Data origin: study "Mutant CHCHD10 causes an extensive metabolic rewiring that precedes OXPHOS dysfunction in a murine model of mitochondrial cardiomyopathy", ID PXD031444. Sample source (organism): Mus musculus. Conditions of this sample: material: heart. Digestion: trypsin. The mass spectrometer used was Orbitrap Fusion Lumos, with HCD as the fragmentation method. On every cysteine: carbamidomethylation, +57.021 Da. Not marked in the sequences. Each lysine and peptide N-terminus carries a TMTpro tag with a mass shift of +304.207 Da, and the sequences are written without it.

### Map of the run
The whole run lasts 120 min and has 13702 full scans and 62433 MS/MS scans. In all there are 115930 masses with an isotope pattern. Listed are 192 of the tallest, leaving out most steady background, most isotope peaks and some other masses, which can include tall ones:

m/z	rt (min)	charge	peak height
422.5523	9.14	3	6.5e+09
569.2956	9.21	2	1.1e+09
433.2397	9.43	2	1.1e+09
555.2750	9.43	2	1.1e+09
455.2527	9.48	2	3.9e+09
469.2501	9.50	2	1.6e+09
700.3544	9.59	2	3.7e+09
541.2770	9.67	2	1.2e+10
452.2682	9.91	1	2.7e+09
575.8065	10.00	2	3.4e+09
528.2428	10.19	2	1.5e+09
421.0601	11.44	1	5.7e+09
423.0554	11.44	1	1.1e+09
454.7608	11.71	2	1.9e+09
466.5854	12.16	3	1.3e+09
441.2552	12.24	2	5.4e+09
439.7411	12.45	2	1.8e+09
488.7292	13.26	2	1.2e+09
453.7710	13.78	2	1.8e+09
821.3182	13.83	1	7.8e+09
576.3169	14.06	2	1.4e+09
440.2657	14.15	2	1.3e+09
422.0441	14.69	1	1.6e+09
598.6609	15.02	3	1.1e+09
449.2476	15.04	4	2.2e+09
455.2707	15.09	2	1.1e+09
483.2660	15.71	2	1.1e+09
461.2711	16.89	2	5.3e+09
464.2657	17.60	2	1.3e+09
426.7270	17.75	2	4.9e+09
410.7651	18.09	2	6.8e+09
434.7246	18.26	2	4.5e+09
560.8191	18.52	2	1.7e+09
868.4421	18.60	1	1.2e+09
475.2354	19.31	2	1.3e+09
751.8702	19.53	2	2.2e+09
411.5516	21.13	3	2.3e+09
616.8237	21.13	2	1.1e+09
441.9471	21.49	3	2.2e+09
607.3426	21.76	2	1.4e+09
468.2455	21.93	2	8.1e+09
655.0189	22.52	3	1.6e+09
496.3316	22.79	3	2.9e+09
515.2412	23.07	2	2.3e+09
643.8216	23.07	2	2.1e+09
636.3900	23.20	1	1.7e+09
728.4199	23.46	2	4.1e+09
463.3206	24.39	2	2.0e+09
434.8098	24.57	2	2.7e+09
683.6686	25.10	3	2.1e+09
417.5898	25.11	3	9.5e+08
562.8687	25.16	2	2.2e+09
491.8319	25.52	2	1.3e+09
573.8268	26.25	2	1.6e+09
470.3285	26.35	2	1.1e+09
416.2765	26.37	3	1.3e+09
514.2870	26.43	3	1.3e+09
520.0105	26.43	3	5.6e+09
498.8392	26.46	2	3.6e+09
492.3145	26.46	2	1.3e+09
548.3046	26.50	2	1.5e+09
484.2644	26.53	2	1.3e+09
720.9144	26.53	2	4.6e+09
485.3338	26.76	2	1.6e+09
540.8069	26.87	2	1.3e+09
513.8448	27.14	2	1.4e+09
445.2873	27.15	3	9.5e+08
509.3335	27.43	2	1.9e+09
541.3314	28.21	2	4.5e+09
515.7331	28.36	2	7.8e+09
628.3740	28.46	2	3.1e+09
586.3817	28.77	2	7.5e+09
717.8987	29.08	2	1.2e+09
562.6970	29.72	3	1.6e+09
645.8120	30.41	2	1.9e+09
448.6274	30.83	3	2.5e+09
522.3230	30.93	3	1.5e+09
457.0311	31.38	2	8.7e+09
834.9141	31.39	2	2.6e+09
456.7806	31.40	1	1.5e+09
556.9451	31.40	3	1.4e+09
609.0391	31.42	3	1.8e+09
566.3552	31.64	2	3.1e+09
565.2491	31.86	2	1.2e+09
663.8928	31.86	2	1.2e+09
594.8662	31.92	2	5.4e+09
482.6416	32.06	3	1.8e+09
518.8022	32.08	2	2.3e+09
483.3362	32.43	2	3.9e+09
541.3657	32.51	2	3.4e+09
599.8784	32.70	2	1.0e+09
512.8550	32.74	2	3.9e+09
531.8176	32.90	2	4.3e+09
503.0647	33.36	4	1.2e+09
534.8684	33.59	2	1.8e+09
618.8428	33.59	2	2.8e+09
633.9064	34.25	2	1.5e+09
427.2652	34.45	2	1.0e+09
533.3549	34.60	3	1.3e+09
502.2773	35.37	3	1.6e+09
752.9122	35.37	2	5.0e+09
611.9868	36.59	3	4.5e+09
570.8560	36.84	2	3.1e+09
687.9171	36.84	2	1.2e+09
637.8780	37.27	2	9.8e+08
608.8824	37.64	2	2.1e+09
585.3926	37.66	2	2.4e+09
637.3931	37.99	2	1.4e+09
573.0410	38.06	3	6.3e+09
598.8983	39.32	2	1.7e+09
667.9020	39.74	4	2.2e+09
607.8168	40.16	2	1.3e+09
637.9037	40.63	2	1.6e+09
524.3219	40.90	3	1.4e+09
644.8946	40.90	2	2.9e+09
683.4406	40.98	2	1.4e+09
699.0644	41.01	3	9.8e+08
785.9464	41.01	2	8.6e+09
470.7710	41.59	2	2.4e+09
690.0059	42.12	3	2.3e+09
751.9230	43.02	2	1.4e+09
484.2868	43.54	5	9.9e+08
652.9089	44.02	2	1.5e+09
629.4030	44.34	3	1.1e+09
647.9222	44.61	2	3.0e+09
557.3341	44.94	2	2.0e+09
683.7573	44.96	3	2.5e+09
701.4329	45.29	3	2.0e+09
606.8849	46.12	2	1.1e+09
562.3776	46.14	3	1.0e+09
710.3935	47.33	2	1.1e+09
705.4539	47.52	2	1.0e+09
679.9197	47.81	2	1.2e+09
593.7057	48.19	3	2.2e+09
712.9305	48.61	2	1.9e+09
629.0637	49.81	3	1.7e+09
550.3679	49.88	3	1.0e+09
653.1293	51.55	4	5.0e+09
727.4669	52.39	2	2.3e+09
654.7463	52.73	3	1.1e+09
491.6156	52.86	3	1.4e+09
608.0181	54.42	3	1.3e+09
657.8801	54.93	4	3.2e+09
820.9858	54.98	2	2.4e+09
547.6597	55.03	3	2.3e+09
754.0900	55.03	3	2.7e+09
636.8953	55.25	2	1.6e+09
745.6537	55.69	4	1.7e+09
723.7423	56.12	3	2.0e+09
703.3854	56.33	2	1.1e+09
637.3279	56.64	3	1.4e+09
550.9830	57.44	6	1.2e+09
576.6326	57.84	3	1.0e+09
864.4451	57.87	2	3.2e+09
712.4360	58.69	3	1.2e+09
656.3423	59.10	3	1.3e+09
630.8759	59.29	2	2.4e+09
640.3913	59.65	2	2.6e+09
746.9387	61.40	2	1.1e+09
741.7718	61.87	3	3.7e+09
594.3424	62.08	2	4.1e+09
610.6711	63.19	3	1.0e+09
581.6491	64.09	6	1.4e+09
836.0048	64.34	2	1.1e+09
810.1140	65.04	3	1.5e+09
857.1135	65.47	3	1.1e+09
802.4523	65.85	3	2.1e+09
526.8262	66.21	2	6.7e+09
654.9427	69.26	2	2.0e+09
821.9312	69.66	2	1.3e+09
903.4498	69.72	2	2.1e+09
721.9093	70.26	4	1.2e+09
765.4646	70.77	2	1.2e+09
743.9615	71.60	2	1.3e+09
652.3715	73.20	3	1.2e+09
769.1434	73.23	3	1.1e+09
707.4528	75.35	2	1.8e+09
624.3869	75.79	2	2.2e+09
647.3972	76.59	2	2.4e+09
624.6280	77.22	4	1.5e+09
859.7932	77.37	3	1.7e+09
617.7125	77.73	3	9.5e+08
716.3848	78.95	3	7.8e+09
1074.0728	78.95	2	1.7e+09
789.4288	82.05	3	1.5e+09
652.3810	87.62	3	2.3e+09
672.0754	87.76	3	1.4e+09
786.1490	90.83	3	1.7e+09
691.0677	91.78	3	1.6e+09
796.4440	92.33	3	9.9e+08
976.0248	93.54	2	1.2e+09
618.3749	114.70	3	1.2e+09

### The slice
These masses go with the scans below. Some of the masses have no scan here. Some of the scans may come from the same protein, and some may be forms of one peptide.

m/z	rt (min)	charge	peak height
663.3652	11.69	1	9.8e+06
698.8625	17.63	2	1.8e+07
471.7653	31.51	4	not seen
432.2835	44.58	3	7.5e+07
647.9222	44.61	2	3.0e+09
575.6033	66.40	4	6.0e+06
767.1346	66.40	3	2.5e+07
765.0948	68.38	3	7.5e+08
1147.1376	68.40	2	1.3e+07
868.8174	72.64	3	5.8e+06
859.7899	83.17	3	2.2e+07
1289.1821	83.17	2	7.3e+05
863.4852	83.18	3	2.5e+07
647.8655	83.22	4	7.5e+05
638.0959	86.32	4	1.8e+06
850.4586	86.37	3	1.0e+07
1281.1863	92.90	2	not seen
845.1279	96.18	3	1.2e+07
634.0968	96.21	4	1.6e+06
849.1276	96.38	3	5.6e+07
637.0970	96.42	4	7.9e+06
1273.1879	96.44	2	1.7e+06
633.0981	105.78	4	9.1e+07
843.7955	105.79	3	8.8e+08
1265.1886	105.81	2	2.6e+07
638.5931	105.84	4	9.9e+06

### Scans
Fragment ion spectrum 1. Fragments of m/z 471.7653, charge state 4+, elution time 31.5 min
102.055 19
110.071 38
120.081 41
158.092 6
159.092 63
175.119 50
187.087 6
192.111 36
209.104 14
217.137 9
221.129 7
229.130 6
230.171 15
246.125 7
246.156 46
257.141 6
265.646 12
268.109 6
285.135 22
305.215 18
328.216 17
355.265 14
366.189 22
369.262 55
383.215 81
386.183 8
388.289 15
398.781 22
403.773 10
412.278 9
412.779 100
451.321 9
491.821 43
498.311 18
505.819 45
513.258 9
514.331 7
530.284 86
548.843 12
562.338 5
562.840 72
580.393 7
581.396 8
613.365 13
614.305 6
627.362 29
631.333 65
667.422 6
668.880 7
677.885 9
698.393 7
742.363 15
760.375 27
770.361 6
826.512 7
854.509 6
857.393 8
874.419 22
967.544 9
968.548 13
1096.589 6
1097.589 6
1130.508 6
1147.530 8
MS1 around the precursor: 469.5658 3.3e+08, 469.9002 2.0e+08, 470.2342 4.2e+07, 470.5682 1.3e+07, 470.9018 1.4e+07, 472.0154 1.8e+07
Best candidate: KSWNETFHAR (confidence 99%)
From: ATP synthase peripheral stalk subunit d, mitochondrial (Atp5pd, Q9DCX2)
Ions assigned:
Imm-E 102.055
Imm-H 110.071
Imm-F 120.081
y1-NH3 158.092
Imm-W 159.092
y1 175.119
y3^2 192.111
int. HA 209.104
y2-NH3 229.130
y2 246.156
int. FH-CO 257.141
y4^2 265.646
int. FH 285.135
whole tag 305.215
y3-NH3 366.189
b1^2 369.262
y3 383.215
int. TFH 386.183
b2-H2O^2 403.773
b2^2 412.779
b3^2 505.819
y4-NH3 513.258
y4 530.284
b4^2 562.840
y5-NH3 614.305
b5^2 627.362
y5 631.333
b6-H2O^2 668.880
b6^2 677.885
y6-H2O 742.363
y6 760.375
y7-NH3 857.393
y7 874.419
y9-NH3 1130.508
y9 1147.530

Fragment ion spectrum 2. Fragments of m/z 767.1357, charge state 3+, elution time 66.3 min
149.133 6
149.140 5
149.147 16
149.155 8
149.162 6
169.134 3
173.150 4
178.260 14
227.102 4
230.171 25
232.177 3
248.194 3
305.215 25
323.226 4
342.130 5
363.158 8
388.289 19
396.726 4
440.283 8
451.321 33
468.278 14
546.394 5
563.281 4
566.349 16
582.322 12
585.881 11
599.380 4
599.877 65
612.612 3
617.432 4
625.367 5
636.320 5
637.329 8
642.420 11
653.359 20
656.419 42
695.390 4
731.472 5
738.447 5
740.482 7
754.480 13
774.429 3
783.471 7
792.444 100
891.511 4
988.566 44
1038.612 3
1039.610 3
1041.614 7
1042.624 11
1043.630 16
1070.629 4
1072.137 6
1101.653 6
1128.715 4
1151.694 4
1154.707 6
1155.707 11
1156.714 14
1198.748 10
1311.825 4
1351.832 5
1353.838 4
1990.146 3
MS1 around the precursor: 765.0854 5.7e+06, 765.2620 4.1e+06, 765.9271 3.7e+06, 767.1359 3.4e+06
Best candidate: YNALKIPVPEDK (confidence 99%)
From: ATP synthase peripheral stalk subunit d, mitochondrial (Atp5pd, Q9DCX2)
Ions assigned:
int. PE 227.102
whole tag 305.215
int. PED 342.130
y4^2 396.726
a1 440.283
y1 451.321
b1 468.278
int. LK 546.394
y2 566.349
b2 582.322
b5^2 599.877
int. ALK 617.432
a3 625.367
b3 653.359
b6^2 656.419
y3 695.390
int. NALK 731.472
b8^2 754.480
y4-H2O 774.429
y4 792.444
y5 891.511
y6 988.566
y7 1101.653
b5 1198.748
b6 1311.825

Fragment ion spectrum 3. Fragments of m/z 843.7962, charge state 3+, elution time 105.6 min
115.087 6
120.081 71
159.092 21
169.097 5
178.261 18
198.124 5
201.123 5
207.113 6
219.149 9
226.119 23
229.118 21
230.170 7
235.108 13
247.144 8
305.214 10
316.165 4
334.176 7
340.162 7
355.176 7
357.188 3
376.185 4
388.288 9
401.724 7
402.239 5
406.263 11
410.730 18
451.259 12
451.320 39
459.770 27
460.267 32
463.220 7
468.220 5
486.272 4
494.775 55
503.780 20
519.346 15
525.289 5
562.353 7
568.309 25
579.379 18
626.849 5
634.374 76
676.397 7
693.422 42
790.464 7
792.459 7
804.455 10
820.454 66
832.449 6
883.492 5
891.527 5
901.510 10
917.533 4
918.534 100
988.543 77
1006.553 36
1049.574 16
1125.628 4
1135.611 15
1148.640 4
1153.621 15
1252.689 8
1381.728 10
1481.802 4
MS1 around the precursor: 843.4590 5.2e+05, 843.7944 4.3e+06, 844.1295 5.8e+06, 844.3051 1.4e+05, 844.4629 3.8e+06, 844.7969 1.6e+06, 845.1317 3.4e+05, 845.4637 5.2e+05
Best candidate: TIDWVSFVEVMPQNQK (confidence 99%)
From: ATP synthase peripheral stalk subunit d, mitochondrial (Atp5pd, Q9DCX2)
Ions assigned:
Imm-F 120.081
Imm-W 159.092
int. PQ-CO 198.124
int. ID-CO 201.123
int. SF-CO 207.113
int. FV-CO 219.149
int. PQ 226.119
int. ID 229.118
int. SF 235.108
int. FV 247.144
whole tag 305.214
int. VSF-H2O 316.165
int. VSF 334.176
int. PQN 340.162
int. FVE 376.185
b1 406.263
y5-NH3^2 451.259
y1 451.320
y5^2 459.770
y5^2 M+1 460.267
int. SFVE 463.220
int. PQNQ 468.220
b2 519.346
y6^2 525.289
y2-NH3 562.353
y2 579.379
b3 634.374
y3-NH3 676.397
y3 693.422
a4 792.459
y4-NH3 804.455
b4 820.454
b5-H2O 901.510
y5 918.534
b6-H2O 988.543
b6 1006.553
y6 1049.574
a7 1125.628
b7-H2O 1135.611
y7 1148.640
b7 1153.621
b8 1252.689
b9 1381.728

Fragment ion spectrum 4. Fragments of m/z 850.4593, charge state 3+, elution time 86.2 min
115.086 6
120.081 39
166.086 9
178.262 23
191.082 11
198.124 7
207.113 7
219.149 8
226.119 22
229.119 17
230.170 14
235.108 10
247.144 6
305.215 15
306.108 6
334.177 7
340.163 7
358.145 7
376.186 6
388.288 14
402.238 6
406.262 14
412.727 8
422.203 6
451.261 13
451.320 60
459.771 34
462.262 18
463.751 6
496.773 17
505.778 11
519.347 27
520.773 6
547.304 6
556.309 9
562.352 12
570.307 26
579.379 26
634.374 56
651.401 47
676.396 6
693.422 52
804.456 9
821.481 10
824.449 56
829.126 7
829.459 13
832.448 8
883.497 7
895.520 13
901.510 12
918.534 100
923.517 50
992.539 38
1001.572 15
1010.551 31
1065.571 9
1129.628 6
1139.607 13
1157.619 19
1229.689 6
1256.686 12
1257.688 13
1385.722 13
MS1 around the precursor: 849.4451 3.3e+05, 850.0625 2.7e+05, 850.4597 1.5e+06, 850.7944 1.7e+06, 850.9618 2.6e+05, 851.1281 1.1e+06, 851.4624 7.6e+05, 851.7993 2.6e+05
Compared with scan 3, the neutral mass is about 19.99 Da heavier. Shared peaks include that scan's b1, b2, b3, y1, y2, y3, y5 and y5^2.
Best candidate: TIDW[+3.9949]VSFVEVM[+15.9949]PQNQK (confidence 90%)
From: ATP synthase peripheral stalk subunit d, mitochondrial (Atp5pd, Q9DCX2)
Ions assigned:
Imm-F 120.081
int. PQ-CO 198.124
int. SF-CO 207.113
int. FV-CO 219.149
int. PQ 226.119
int. ID 229.119
int. SF 235.108
int. FV 247.144
whole tag 305.215
int. DW[+3.9949] 306.108
int. VSF 334.177
int. PQN 340.163
int. FVE 376.186
b1 406.262
y5-NH3^2 451.261
y1 451.320
y5^2 459.771
b2 519.347
y2-NH3 562.352
y2 579.379
b3 634.374
y3-NH3 676.396
y3 693.422
y4-NH3 804.456
y4 821.481
b4 824.449
prec-CH4SO^3 829.126
prec-CH4SO^3 M+1 829.459
a5 895.520
y5-NH3 901.510
y5 918.534
b5 923.517
b6-H2O 992.539
y6-CH4SO 1001.572
b6 1010.551
y6 1065.571
a7 1129.628
b7-H2O 1139.607
b7 1157.619
y8-CH4SO 1229.689
b8 1256.686
b8 M+1 1257.688
b9 1385.722

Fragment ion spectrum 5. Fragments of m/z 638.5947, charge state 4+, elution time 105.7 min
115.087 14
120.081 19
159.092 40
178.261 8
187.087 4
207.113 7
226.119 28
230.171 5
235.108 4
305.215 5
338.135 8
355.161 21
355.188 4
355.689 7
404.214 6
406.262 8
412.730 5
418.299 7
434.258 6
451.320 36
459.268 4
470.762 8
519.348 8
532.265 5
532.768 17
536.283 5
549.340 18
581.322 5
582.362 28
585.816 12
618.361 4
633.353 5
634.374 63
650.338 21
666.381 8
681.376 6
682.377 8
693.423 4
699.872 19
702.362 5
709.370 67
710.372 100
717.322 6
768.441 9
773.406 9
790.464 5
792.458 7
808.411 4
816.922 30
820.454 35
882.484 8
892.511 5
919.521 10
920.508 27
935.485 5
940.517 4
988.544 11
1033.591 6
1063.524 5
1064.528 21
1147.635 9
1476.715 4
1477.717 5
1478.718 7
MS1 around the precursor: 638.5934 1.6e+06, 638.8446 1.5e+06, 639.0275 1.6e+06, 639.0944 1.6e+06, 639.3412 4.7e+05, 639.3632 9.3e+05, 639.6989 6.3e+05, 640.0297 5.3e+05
Best candidate: no confident match

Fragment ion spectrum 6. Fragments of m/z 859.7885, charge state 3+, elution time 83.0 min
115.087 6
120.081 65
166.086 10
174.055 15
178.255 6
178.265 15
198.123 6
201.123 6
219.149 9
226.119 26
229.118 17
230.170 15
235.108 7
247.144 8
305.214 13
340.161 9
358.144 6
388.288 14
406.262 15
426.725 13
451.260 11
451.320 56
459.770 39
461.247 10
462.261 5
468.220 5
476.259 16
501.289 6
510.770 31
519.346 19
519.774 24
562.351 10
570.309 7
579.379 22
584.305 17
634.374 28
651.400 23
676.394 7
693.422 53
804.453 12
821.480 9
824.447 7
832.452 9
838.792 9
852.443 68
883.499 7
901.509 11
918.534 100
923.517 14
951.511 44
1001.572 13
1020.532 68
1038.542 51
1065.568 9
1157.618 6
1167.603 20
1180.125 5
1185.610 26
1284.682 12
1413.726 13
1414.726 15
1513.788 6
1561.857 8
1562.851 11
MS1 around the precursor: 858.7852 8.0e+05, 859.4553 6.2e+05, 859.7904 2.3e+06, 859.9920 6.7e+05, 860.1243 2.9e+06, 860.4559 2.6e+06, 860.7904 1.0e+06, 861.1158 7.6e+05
Compared with scan 4, this peptide measures about 27.99 Da heavier. Shared peaks include that scan's b3, y1, y2, y3, y4, y5, y5^2 and y6. Moved by the same mass: scan 4's b4 to 852.443, b5 to 951.511, b6 to 1038.542, b7 to 1185.610, b8 to 1284.682.
Best candidate: TIDW[+31.9898]VSFVEVM[+15.9949]PQNQK (confidence 90%)
From: ATP synthase peripheral stalk subunit d, mitochondrial (Atp5pd, Q9DCX2)
Ions assigned:
Imm-F 120.081
int. PQ-CO 198.123
int. ID-CO 201.123
int. FV-CO 219.149
int. PQ 226.119
int. ID 229.118
int. SF 235.108
int. FV 247.144
whole tag 305.214
int. PQN 340.161
b1 406.262
y5-NH3^2 451.260
y1 451.320
y5^2 459.770
int. PQNQ 468.220
b2 519.346
y2-NH3 562.351
y2 579.379
b3 634.374
y3-NH3 676.394
y3 693.422
y4-NH3 804.453
y4 821.480
a4 824.447
b4 852.443
y5-NH3 901.509
y5 918.534
a5 923.517
b5 951.511
y6-CH4SO 1001.572
b6-H2O 1020.532
b6 1038.542
y6 1065.568
a7 1157.618
b7-H2O 1167.603
b7 1185.610
b8 1284.682
b9 1413.726
b9 M+1 1414.726
y11-CH4SO 1562.851

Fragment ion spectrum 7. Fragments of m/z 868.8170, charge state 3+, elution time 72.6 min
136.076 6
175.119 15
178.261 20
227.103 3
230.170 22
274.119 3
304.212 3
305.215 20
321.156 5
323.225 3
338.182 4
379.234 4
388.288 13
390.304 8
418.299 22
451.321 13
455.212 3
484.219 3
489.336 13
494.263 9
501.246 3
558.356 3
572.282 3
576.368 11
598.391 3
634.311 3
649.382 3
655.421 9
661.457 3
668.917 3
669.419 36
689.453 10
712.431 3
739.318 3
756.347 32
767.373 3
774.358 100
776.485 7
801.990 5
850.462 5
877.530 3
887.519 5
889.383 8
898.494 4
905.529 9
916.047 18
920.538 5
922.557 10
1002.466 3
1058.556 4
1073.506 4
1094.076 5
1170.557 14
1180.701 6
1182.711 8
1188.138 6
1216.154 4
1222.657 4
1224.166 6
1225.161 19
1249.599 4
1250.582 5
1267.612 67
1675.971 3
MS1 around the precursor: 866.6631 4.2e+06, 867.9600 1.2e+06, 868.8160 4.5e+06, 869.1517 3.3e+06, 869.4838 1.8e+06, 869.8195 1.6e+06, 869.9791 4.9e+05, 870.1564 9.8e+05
Best candidate: LASLSEKPPAIDW[+15.9949]AYYR (confidence 90%)
From: ATP synthase peripheral stalk subunit d, mitochondrial (Atp5pd, Q9DCX2)
Ions assigned:
Imm-Y 136.076
y1 175.119
int. W[+15.9949]A 274.119
whole tag 305.215
y2-NH3 321.156
y2 338.182
int. PPAI 379.234
a1 390.304
b1 418.299
y3-NH3 484.219
b2 489.336
int. PPAID 494.263
y3 501.246
b3-H2O 558.356
y4 572.282
b3 576.368
y10^2 634.311
int. SEK 649.382
a4 661.457
b7^2 669.419
b4 689.453
y5 774.358
b5 776.485
b10^2 801.990
y11^2 850.462
a6 877.530
b6-H2O 887.519
y6 889.383
b6 905.529
b12^2 916.047
y7 1002.466
y15^2 1058.556
y8 1073.506
y16^2 1094.076
y9 1170.557
y10-H2O 1249.599
y10-NH3 1250.582
y10 1267.612

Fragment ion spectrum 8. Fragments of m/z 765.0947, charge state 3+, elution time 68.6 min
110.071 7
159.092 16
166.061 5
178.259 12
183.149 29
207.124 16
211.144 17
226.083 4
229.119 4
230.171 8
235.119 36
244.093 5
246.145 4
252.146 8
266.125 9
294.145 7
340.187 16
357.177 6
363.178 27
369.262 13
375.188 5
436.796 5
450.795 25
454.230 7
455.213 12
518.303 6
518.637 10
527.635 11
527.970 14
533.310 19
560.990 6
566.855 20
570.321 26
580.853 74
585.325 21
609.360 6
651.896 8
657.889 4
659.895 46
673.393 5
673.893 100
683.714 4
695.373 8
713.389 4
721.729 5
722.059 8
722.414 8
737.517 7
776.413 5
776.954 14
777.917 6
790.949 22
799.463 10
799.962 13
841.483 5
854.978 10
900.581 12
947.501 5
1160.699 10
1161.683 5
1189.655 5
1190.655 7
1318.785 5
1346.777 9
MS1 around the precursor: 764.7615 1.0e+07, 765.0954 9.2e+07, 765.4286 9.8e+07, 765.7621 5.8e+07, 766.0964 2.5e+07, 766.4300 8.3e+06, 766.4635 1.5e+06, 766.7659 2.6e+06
Best candidate: KYPYWPHQPIENL (confidence 99%)
From: ATP synthase peripheral stalk subunit d, mitochondrial (Atp5pd, Q9DCX2)
Ions assigned:
Imm-H 110.071
Imm-W 159.092
int. PI-CO 183.149
int. PH-CO 207.124
int. PI 211.144
int. EN-H2O 226.083
y2-NH3 229.119
int. PH 235.119
int. EN 244.093
y2 246.145
int. HQ 266.125
int. PIE 340.187
y3-H2O 357.177
int. PHQ 363.178
b1^2 369.262
y3 375.188
b2^2 450.795
int. PIEN 454.230
b4^2 580.853
y5 585.325
b5^2 673.893
y6-H2O 695.373
y6 713.389
b6^2 722.414
b1 737.517
b7^2 790.949
b8^2 854.978
b2 900.581
y8 947.501
b4 1160.699
a5 1318.785
b5 1346.777

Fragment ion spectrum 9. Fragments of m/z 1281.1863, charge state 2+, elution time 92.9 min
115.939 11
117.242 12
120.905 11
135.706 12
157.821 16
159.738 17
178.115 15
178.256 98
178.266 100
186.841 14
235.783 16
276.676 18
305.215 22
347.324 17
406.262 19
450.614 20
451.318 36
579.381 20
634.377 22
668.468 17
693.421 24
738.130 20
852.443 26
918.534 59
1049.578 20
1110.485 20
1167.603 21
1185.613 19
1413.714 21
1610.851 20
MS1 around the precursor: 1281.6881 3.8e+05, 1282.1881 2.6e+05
Against scan 6, this peptide measures about 15.99 Da lighter. The peaks in common include scan 6's b3, b4, b7, b9, y1, y2, y3 and y5. Shifted by that mass: scan 6's y6 to 1049.578.
Best candidate: TIDW[+31.9898]VSFVEVMPQNQK (confidence 90%)
From: ATP synthase peripheral stalk subunit d, mitochondrial (Atp5pd, Q9DCX2)
Ions assigned:
whole tag 305.215
b1 406.262
y1 451.318
y2 579.381
b3 634.377
y3 693.421
b4 852.443
y5 918.534
y6 1049.578
b7-H2O 1167.603
b7 1185.613
b9 1413.714
y11 1610.851

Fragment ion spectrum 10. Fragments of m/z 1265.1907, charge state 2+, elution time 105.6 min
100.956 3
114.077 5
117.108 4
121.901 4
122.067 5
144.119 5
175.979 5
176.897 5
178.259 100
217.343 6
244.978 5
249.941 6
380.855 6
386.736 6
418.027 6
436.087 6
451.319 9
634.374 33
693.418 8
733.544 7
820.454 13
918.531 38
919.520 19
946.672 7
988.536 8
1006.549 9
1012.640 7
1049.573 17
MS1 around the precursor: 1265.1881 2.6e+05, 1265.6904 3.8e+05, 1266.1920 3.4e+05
The same neutral mass as scan 3, at another charge and at about the same time. The peaks in common include that scan's b3, b4, b6, y1, y3, y5 and y6.
Best candidate: TIDWVSFVEVMPQNQK (confidence 99%)
From: ATP synthase peripheral stalk subunit d, mitochondrial (Atp5pd, Q9DCX2)
Ions assigned:
y1 451.319
b3 634.374
y3 693.418
b4 820.454
y5 918.531
b5 919.520
b6-H2O 988.536
b6 1006.549
y6 1049.573

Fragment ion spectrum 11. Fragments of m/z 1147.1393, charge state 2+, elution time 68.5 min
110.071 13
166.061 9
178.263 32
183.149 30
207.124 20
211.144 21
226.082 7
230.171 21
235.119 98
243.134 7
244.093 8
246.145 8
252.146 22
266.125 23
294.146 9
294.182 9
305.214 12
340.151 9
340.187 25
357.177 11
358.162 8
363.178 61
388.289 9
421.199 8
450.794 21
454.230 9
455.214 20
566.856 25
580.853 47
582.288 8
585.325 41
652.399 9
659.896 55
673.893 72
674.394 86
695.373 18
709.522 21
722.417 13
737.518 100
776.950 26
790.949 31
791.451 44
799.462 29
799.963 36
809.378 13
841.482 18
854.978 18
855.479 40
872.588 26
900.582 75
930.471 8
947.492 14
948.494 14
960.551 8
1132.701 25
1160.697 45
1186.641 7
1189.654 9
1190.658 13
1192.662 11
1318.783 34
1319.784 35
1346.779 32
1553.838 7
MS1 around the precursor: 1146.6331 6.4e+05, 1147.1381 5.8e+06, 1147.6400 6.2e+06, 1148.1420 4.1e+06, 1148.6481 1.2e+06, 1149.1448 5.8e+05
Same neutral mass as scan 8, at another charge and at about the same time. The peaks in common include scan 8's b4, b5, b6^2, b7^2, b8^2, y2, y5 and y8.
Best candidate: KYPYWPHQPIENL (confidence 99%)
From: ATP synthase peripheral stalk subunit d, mitochondrial (Atp5pd, Q9DCX2)
Ions assigned:
Imm-H 110.071
y2 246.145
whole tag 305.214
int. PIE 340.187
y3-H2O 357.177
y3-NH3 358.162
int. PHQ 363.178
int. WPH 421.199
int. PIEN 454.230
y5 585.325
y6-H2O 695.373
a1 709.522
b6^2 722.417
b1 737.518
b7^2 790.949
b7^2 M+1 791.451
int. PYWPHQ 809.378
b8^2 854.978
a2 872.588
b2 900.582
y8-NH3 930.471
y8 947.492
y8 M+1 948.494
a4 1132.701
b4 1160.697
a5 1318.783
a5 M+1 1319.784
b5 1346.779

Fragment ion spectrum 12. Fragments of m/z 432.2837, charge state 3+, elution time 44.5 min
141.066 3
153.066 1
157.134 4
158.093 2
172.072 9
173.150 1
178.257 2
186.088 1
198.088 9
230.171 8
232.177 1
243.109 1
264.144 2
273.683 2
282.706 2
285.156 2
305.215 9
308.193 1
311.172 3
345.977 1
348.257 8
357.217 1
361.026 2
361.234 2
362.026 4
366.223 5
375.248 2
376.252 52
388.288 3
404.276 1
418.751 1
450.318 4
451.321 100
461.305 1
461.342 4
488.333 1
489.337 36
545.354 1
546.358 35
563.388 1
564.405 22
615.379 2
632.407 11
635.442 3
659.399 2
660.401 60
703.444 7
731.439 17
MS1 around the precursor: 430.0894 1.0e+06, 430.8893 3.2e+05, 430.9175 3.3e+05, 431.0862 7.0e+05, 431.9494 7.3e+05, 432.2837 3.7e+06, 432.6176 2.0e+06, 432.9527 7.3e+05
Best candidate: AIGNALK (confidence 99%)
From: ATP synthase peripheral stalk subunit d, mitochondrial (Atp5pd, Q9DCX2)
Ions assigned:
int. NA-CO 158.093
int. GN 172.072
int. NA 186.088
int. GNA 243.109
y2^2 282.706
int. IGN 285.156
whole tag 305.215
a1 348.257
y4^2 375.248
b1 376.252
y1 451.321
a2 461.342
b2 489.337
b3 546.358
y2 564.405
a4 632.407
y3 635.442
b4 660.401
a5 703.444
b5 731.439

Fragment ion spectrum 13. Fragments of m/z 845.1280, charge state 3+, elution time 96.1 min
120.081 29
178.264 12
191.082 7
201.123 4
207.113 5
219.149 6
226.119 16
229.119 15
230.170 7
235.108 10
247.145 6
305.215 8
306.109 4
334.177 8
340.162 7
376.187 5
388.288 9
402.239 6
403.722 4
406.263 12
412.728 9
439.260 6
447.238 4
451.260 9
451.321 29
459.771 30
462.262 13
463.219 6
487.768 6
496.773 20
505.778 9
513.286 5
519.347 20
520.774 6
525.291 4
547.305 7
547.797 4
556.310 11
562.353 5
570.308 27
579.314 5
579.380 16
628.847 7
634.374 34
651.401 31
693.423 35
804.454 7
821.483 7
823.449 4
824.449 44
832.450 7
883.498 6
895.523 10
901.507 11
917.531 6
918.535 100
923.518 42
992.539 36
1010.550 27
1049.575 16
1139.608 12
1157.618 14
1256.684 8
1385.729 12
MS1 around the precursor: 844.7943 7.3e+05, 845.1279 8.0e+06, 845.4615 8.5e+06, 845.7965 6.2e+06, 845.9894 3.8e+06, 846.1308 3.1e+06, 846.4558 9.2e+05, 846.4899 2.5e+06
Against scan 10, this peptide measures about 4.00 Da heavier. Shared peaks include scan 10's b3, y1, y3, y5 and y6. Moved by the same mass: that scan's b4 to 824.449, b5 to 923.518, b6 to 1010.550.
Best candidate: TIDW[+3.9949]VSFVEVMPQNQK (confidence 90%)
From: ATP synthase peripheral stalk subunit d, mitochondrial (Atp5pd, Q9DCX2)
Ions assigned:
Imm-F 120.081
int. ID-CO 201.123
int. SF-CO 207.113
int. FV-CO 219.149
int. PQ 226.119
int. ID 229.119
int. SF 235.108
int. FV 247.145
whole tag 305.215
int. DW[+3.9949] 306.109
int. VSF 334.177
int. PQN 340.162
int. FVE 376.187
b1 406.263
y5-NH3^2 451.260
y1 451.321
y5^2 459.771
int. SFVE 463.219
b2 519.347
y6^2 525.291
y2-NH3 562.353
y2 579.380
b3 634.374
y3 693.423
y4-NH3 804.454
y4 821.483
b4 824.449
a5 895.523
y5-NH3 901.507
y5 918.535
b5 923.518
b6-H2O 992.539
b6 1010.550
y6 1049.575
b7-H2O 1139.608
b7 1157.618
b8 1256.684
b9 1385.729

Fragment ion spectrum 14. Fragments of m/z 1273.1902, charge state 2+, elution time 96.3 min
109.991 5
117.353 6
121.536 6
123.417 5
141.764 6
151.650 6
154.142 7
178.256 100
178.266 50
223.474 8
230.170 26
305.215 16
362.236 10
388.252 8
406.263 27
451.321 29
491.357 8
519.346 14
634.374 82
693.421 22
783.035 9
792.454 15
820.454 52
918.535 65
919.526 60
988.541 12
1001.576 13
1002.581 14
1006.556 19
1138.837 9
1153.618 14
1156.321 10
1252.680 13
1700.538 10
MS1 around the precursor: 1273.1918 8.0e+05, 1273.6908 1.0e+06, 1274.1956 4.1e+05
Relative to scan 4, the neutral mass is about 3.99 Da lighter. Shared peaks include scan 4's b1, b2, b3, y1, y3 and y5. Moved by the same mass: scan 4's b4 to 820.454, b5 to 919.526, b6 to 1006.556, b7 to 1153.618.
Best candidate: TIDWVSFVEVM[+15.9949]PQNQK (confidence 99%)
From: ATP synthase peripheral stalk subunit d, mitochondrial (Atp5pd, Q9DCX2)
Ions assigned:
whole tag 305.215
b1 406.263
y1 451.321
a2 491.357
b2 519.346
b3 634.374
y3 693.421
a4 792.454
b4 820.454
y5 918.535
b5 919.526
b6-H2O 988.541
y6-CH4SO 1001.576
y6-CH4SO M+1 1002.581
b6 1006.556
b7 1153.618

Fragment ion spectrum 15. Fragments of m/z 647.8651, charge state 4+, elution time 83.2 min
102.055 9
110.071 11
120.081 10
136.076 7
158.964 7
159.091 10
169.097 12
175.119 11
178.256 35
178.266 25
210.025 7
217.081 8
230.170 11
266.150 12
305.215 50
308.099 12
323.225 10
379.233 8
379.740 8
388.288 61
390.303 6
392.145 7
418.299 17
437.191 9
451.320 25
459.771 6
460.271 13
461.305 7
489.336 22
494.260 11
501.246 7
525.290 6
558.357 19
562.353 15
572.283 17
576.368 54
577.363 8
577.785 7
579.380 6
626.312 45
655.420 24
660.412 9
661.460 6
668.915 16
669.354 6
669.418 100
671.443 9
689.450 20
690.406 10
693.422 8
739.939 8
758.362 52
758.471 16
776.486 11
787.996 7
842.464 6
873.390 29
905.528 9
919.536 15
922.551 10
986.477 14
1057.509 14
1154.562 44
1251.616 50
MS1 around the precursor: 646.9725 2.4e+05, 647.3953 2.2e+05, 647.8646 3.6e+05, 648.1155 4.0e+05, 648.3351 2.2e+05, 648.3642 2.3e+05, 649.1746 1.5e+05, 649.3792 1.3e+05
Compared with scan 7, the neutral mass is about 16.00 Da lighter. The peaks in common include scan 7's b3, b4, b5, b6, b7^2, y1, y3 and y4. Shifted by that mass: scan 7's y5 to 758.362, y6 to 873.390, y7 to 986.477, y8 to 1057.509, y9 to 1154.562.
Best candidate: LASLSEKPPAIDWAYYR (confidence 99%)
From: ATP synthase peripheral stalk subunit d, mitochondrial (Atp5pd, Q9DCX2)
Ions assigned:
Imm-E 102.055
Imm-Y 136.076
Imm-W 159.091
int. PA 169.097
y1 175.119
int. SE 217.081
int. PPA 266.150
whole tag 305.215
int. PPAI 379.233
a1 390.303
b1 418.299
b2 489.336
int. PPAID 494.260
y3 501.246
b3-H2O 558.357
int. EK 562.353
y4 572.283
b3 576.368
y9^2 577.785
y10^2 626.312
b7-H2O^2 660.412
a4 661.460
b7^2 669.418
b4-H2O 671.443
b4 689.450
y5 758.362
b5-H2O 758.471
b5 776.486
y11^2 842.464
y6 873.390
b6 905.528
y7 986.477
y8 1057.509
y9 1154.562
y10 1251.616

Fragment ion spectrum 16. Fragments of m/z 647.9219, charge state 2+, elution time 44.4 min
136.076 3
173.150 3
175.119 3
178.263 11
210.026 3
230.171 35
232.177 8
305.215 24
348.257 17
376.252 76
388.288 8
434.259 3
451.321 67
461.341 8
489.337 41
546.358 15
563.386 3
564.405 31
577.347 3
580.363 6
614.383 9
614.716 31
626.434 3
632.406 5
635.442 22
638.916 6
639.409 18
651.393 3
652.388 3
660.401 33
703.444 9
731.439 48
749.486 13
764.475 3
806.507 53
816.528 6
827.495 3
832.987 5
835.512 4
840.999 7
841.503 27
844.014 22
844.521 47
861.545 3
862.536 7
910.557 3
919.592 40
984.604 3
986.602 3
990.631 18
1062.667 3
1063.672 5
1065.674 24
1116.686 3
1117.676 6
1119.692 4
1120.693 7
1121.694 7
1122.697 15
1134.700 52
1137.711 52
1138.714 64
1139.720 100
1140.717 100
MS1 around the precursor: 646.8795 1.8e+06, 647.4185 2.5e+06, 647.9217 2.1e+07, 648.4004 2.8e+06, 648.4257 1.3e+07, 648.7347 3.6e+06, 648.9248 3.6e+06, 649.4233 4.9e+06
Same neutral mass as scan 12, in a different charge state and at about the same time. The peaks in common include that scan's b1, b2, b3, b4, b5, y1, y2 and y3.
Best candidate: AIGNALK (confidence 99%)
From: ATP synthase peripheral stalk subunit d, mitochondrial (Atp5pd, Q9DCX2)
Ions assigned:
whole tag 305.215
a1 348.257
b1 376.252
y1 451.321
a2 461.341
b2 489.337
b3 546.358
y2 564.405
a4 632.406
y3 635.442
prec-H2O^2 638.916
prec-NH3^2 639.409
b4 660.401
a5 703.444
b5 731.439
y4 749.486
y5 806.507
a6 816.528
b6-NH3 827.495
b6 844.521
y6 919.592

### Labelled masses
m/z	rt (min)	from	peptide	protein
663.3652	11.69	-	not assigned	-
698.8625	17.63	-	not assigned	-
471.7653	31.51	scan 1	KSWNETFHAR	Atp5pd
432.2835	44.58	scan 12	AIGNALK	Atp5pd
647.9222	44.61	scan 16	AIGNALK	Atp5pd
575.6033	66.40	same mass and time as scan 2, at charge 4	YNALKIPVPEDK	Atp5pd
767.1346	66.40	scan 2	YNALKIPVPEDK	Atp5pd
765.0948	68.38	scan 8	KYPYWPHQPIENL	Atp5pd
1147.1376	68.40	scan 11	KYPYWPHQPIENL	Atp5pd
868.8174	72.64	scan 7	LASLSEKPPAIDW[+15.9949]AYYR	Atp5pd
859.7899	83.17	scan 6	TIDW[+31.9898]VSFVEVM[+15.9949]PQNQK	Atp5pd
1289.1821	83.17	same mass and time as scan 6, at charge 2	TIDW[+31.9898]VSFVEVM[+15.9949]PQNQK	Atp5pd
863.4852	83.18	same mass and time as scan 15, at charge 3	LASLSEKPPAIDWAYYR	Atp5pd
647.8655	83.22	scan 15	LASLSEKPPAIDWAYYR	Atp5pd
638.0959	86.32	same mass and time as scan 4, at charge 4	TIDW[+3.9949]VSFVEVM[+15.9949]PQNQK	Atp5pd
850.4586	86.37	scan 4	TIDW[+3.9949]VSFVEVM[+15.9949]PQNQK	Atp5pd
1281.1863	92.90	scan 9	TIDW[+31.9898]VSFVEVMPQNQK	Atp5pd
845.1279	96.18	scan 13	TIDW[+3.9949]VSFVEVMPQNQK	Atp5pd
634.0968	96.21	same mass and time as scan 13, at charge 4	TIDW[+3.9949]VSFVEVMPQNQK	Atp5pd
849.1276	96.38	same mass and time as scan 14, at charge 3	TIDWVSFVEVM[+15.9949]PQNQK	Atp5pd
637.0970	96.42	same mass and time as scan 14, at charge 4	TIDWVSFVEVM[+15.9949]PQNQK	Atp5pd
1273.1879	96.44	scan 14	TIDWVSFVEVM[+15.9949]PQNQK	Atp5pd
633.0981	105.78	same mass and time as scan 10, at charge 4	TIDWVSFVEVMPQNQK	Atp5pd
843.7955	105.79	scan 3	TIDWVSFVEVMPQNQK	Atp5pd
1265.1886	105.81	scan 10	TIDWVSFVEVMPQNQK	Atp5pd
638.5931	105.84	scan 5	not assigned	-

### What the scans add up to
- Scans 1, 2, 3, 4, 6, 7, 8, 9, 10, 11, 12, 13, 14, 15 and 16: 6 peptides of ATP synthase peripheral stalk subunit d, mitochondrial (Atp5pd, Q9DCX2). These scans cover residues 10-58, 74-85 and 149-161 of its 161 residues.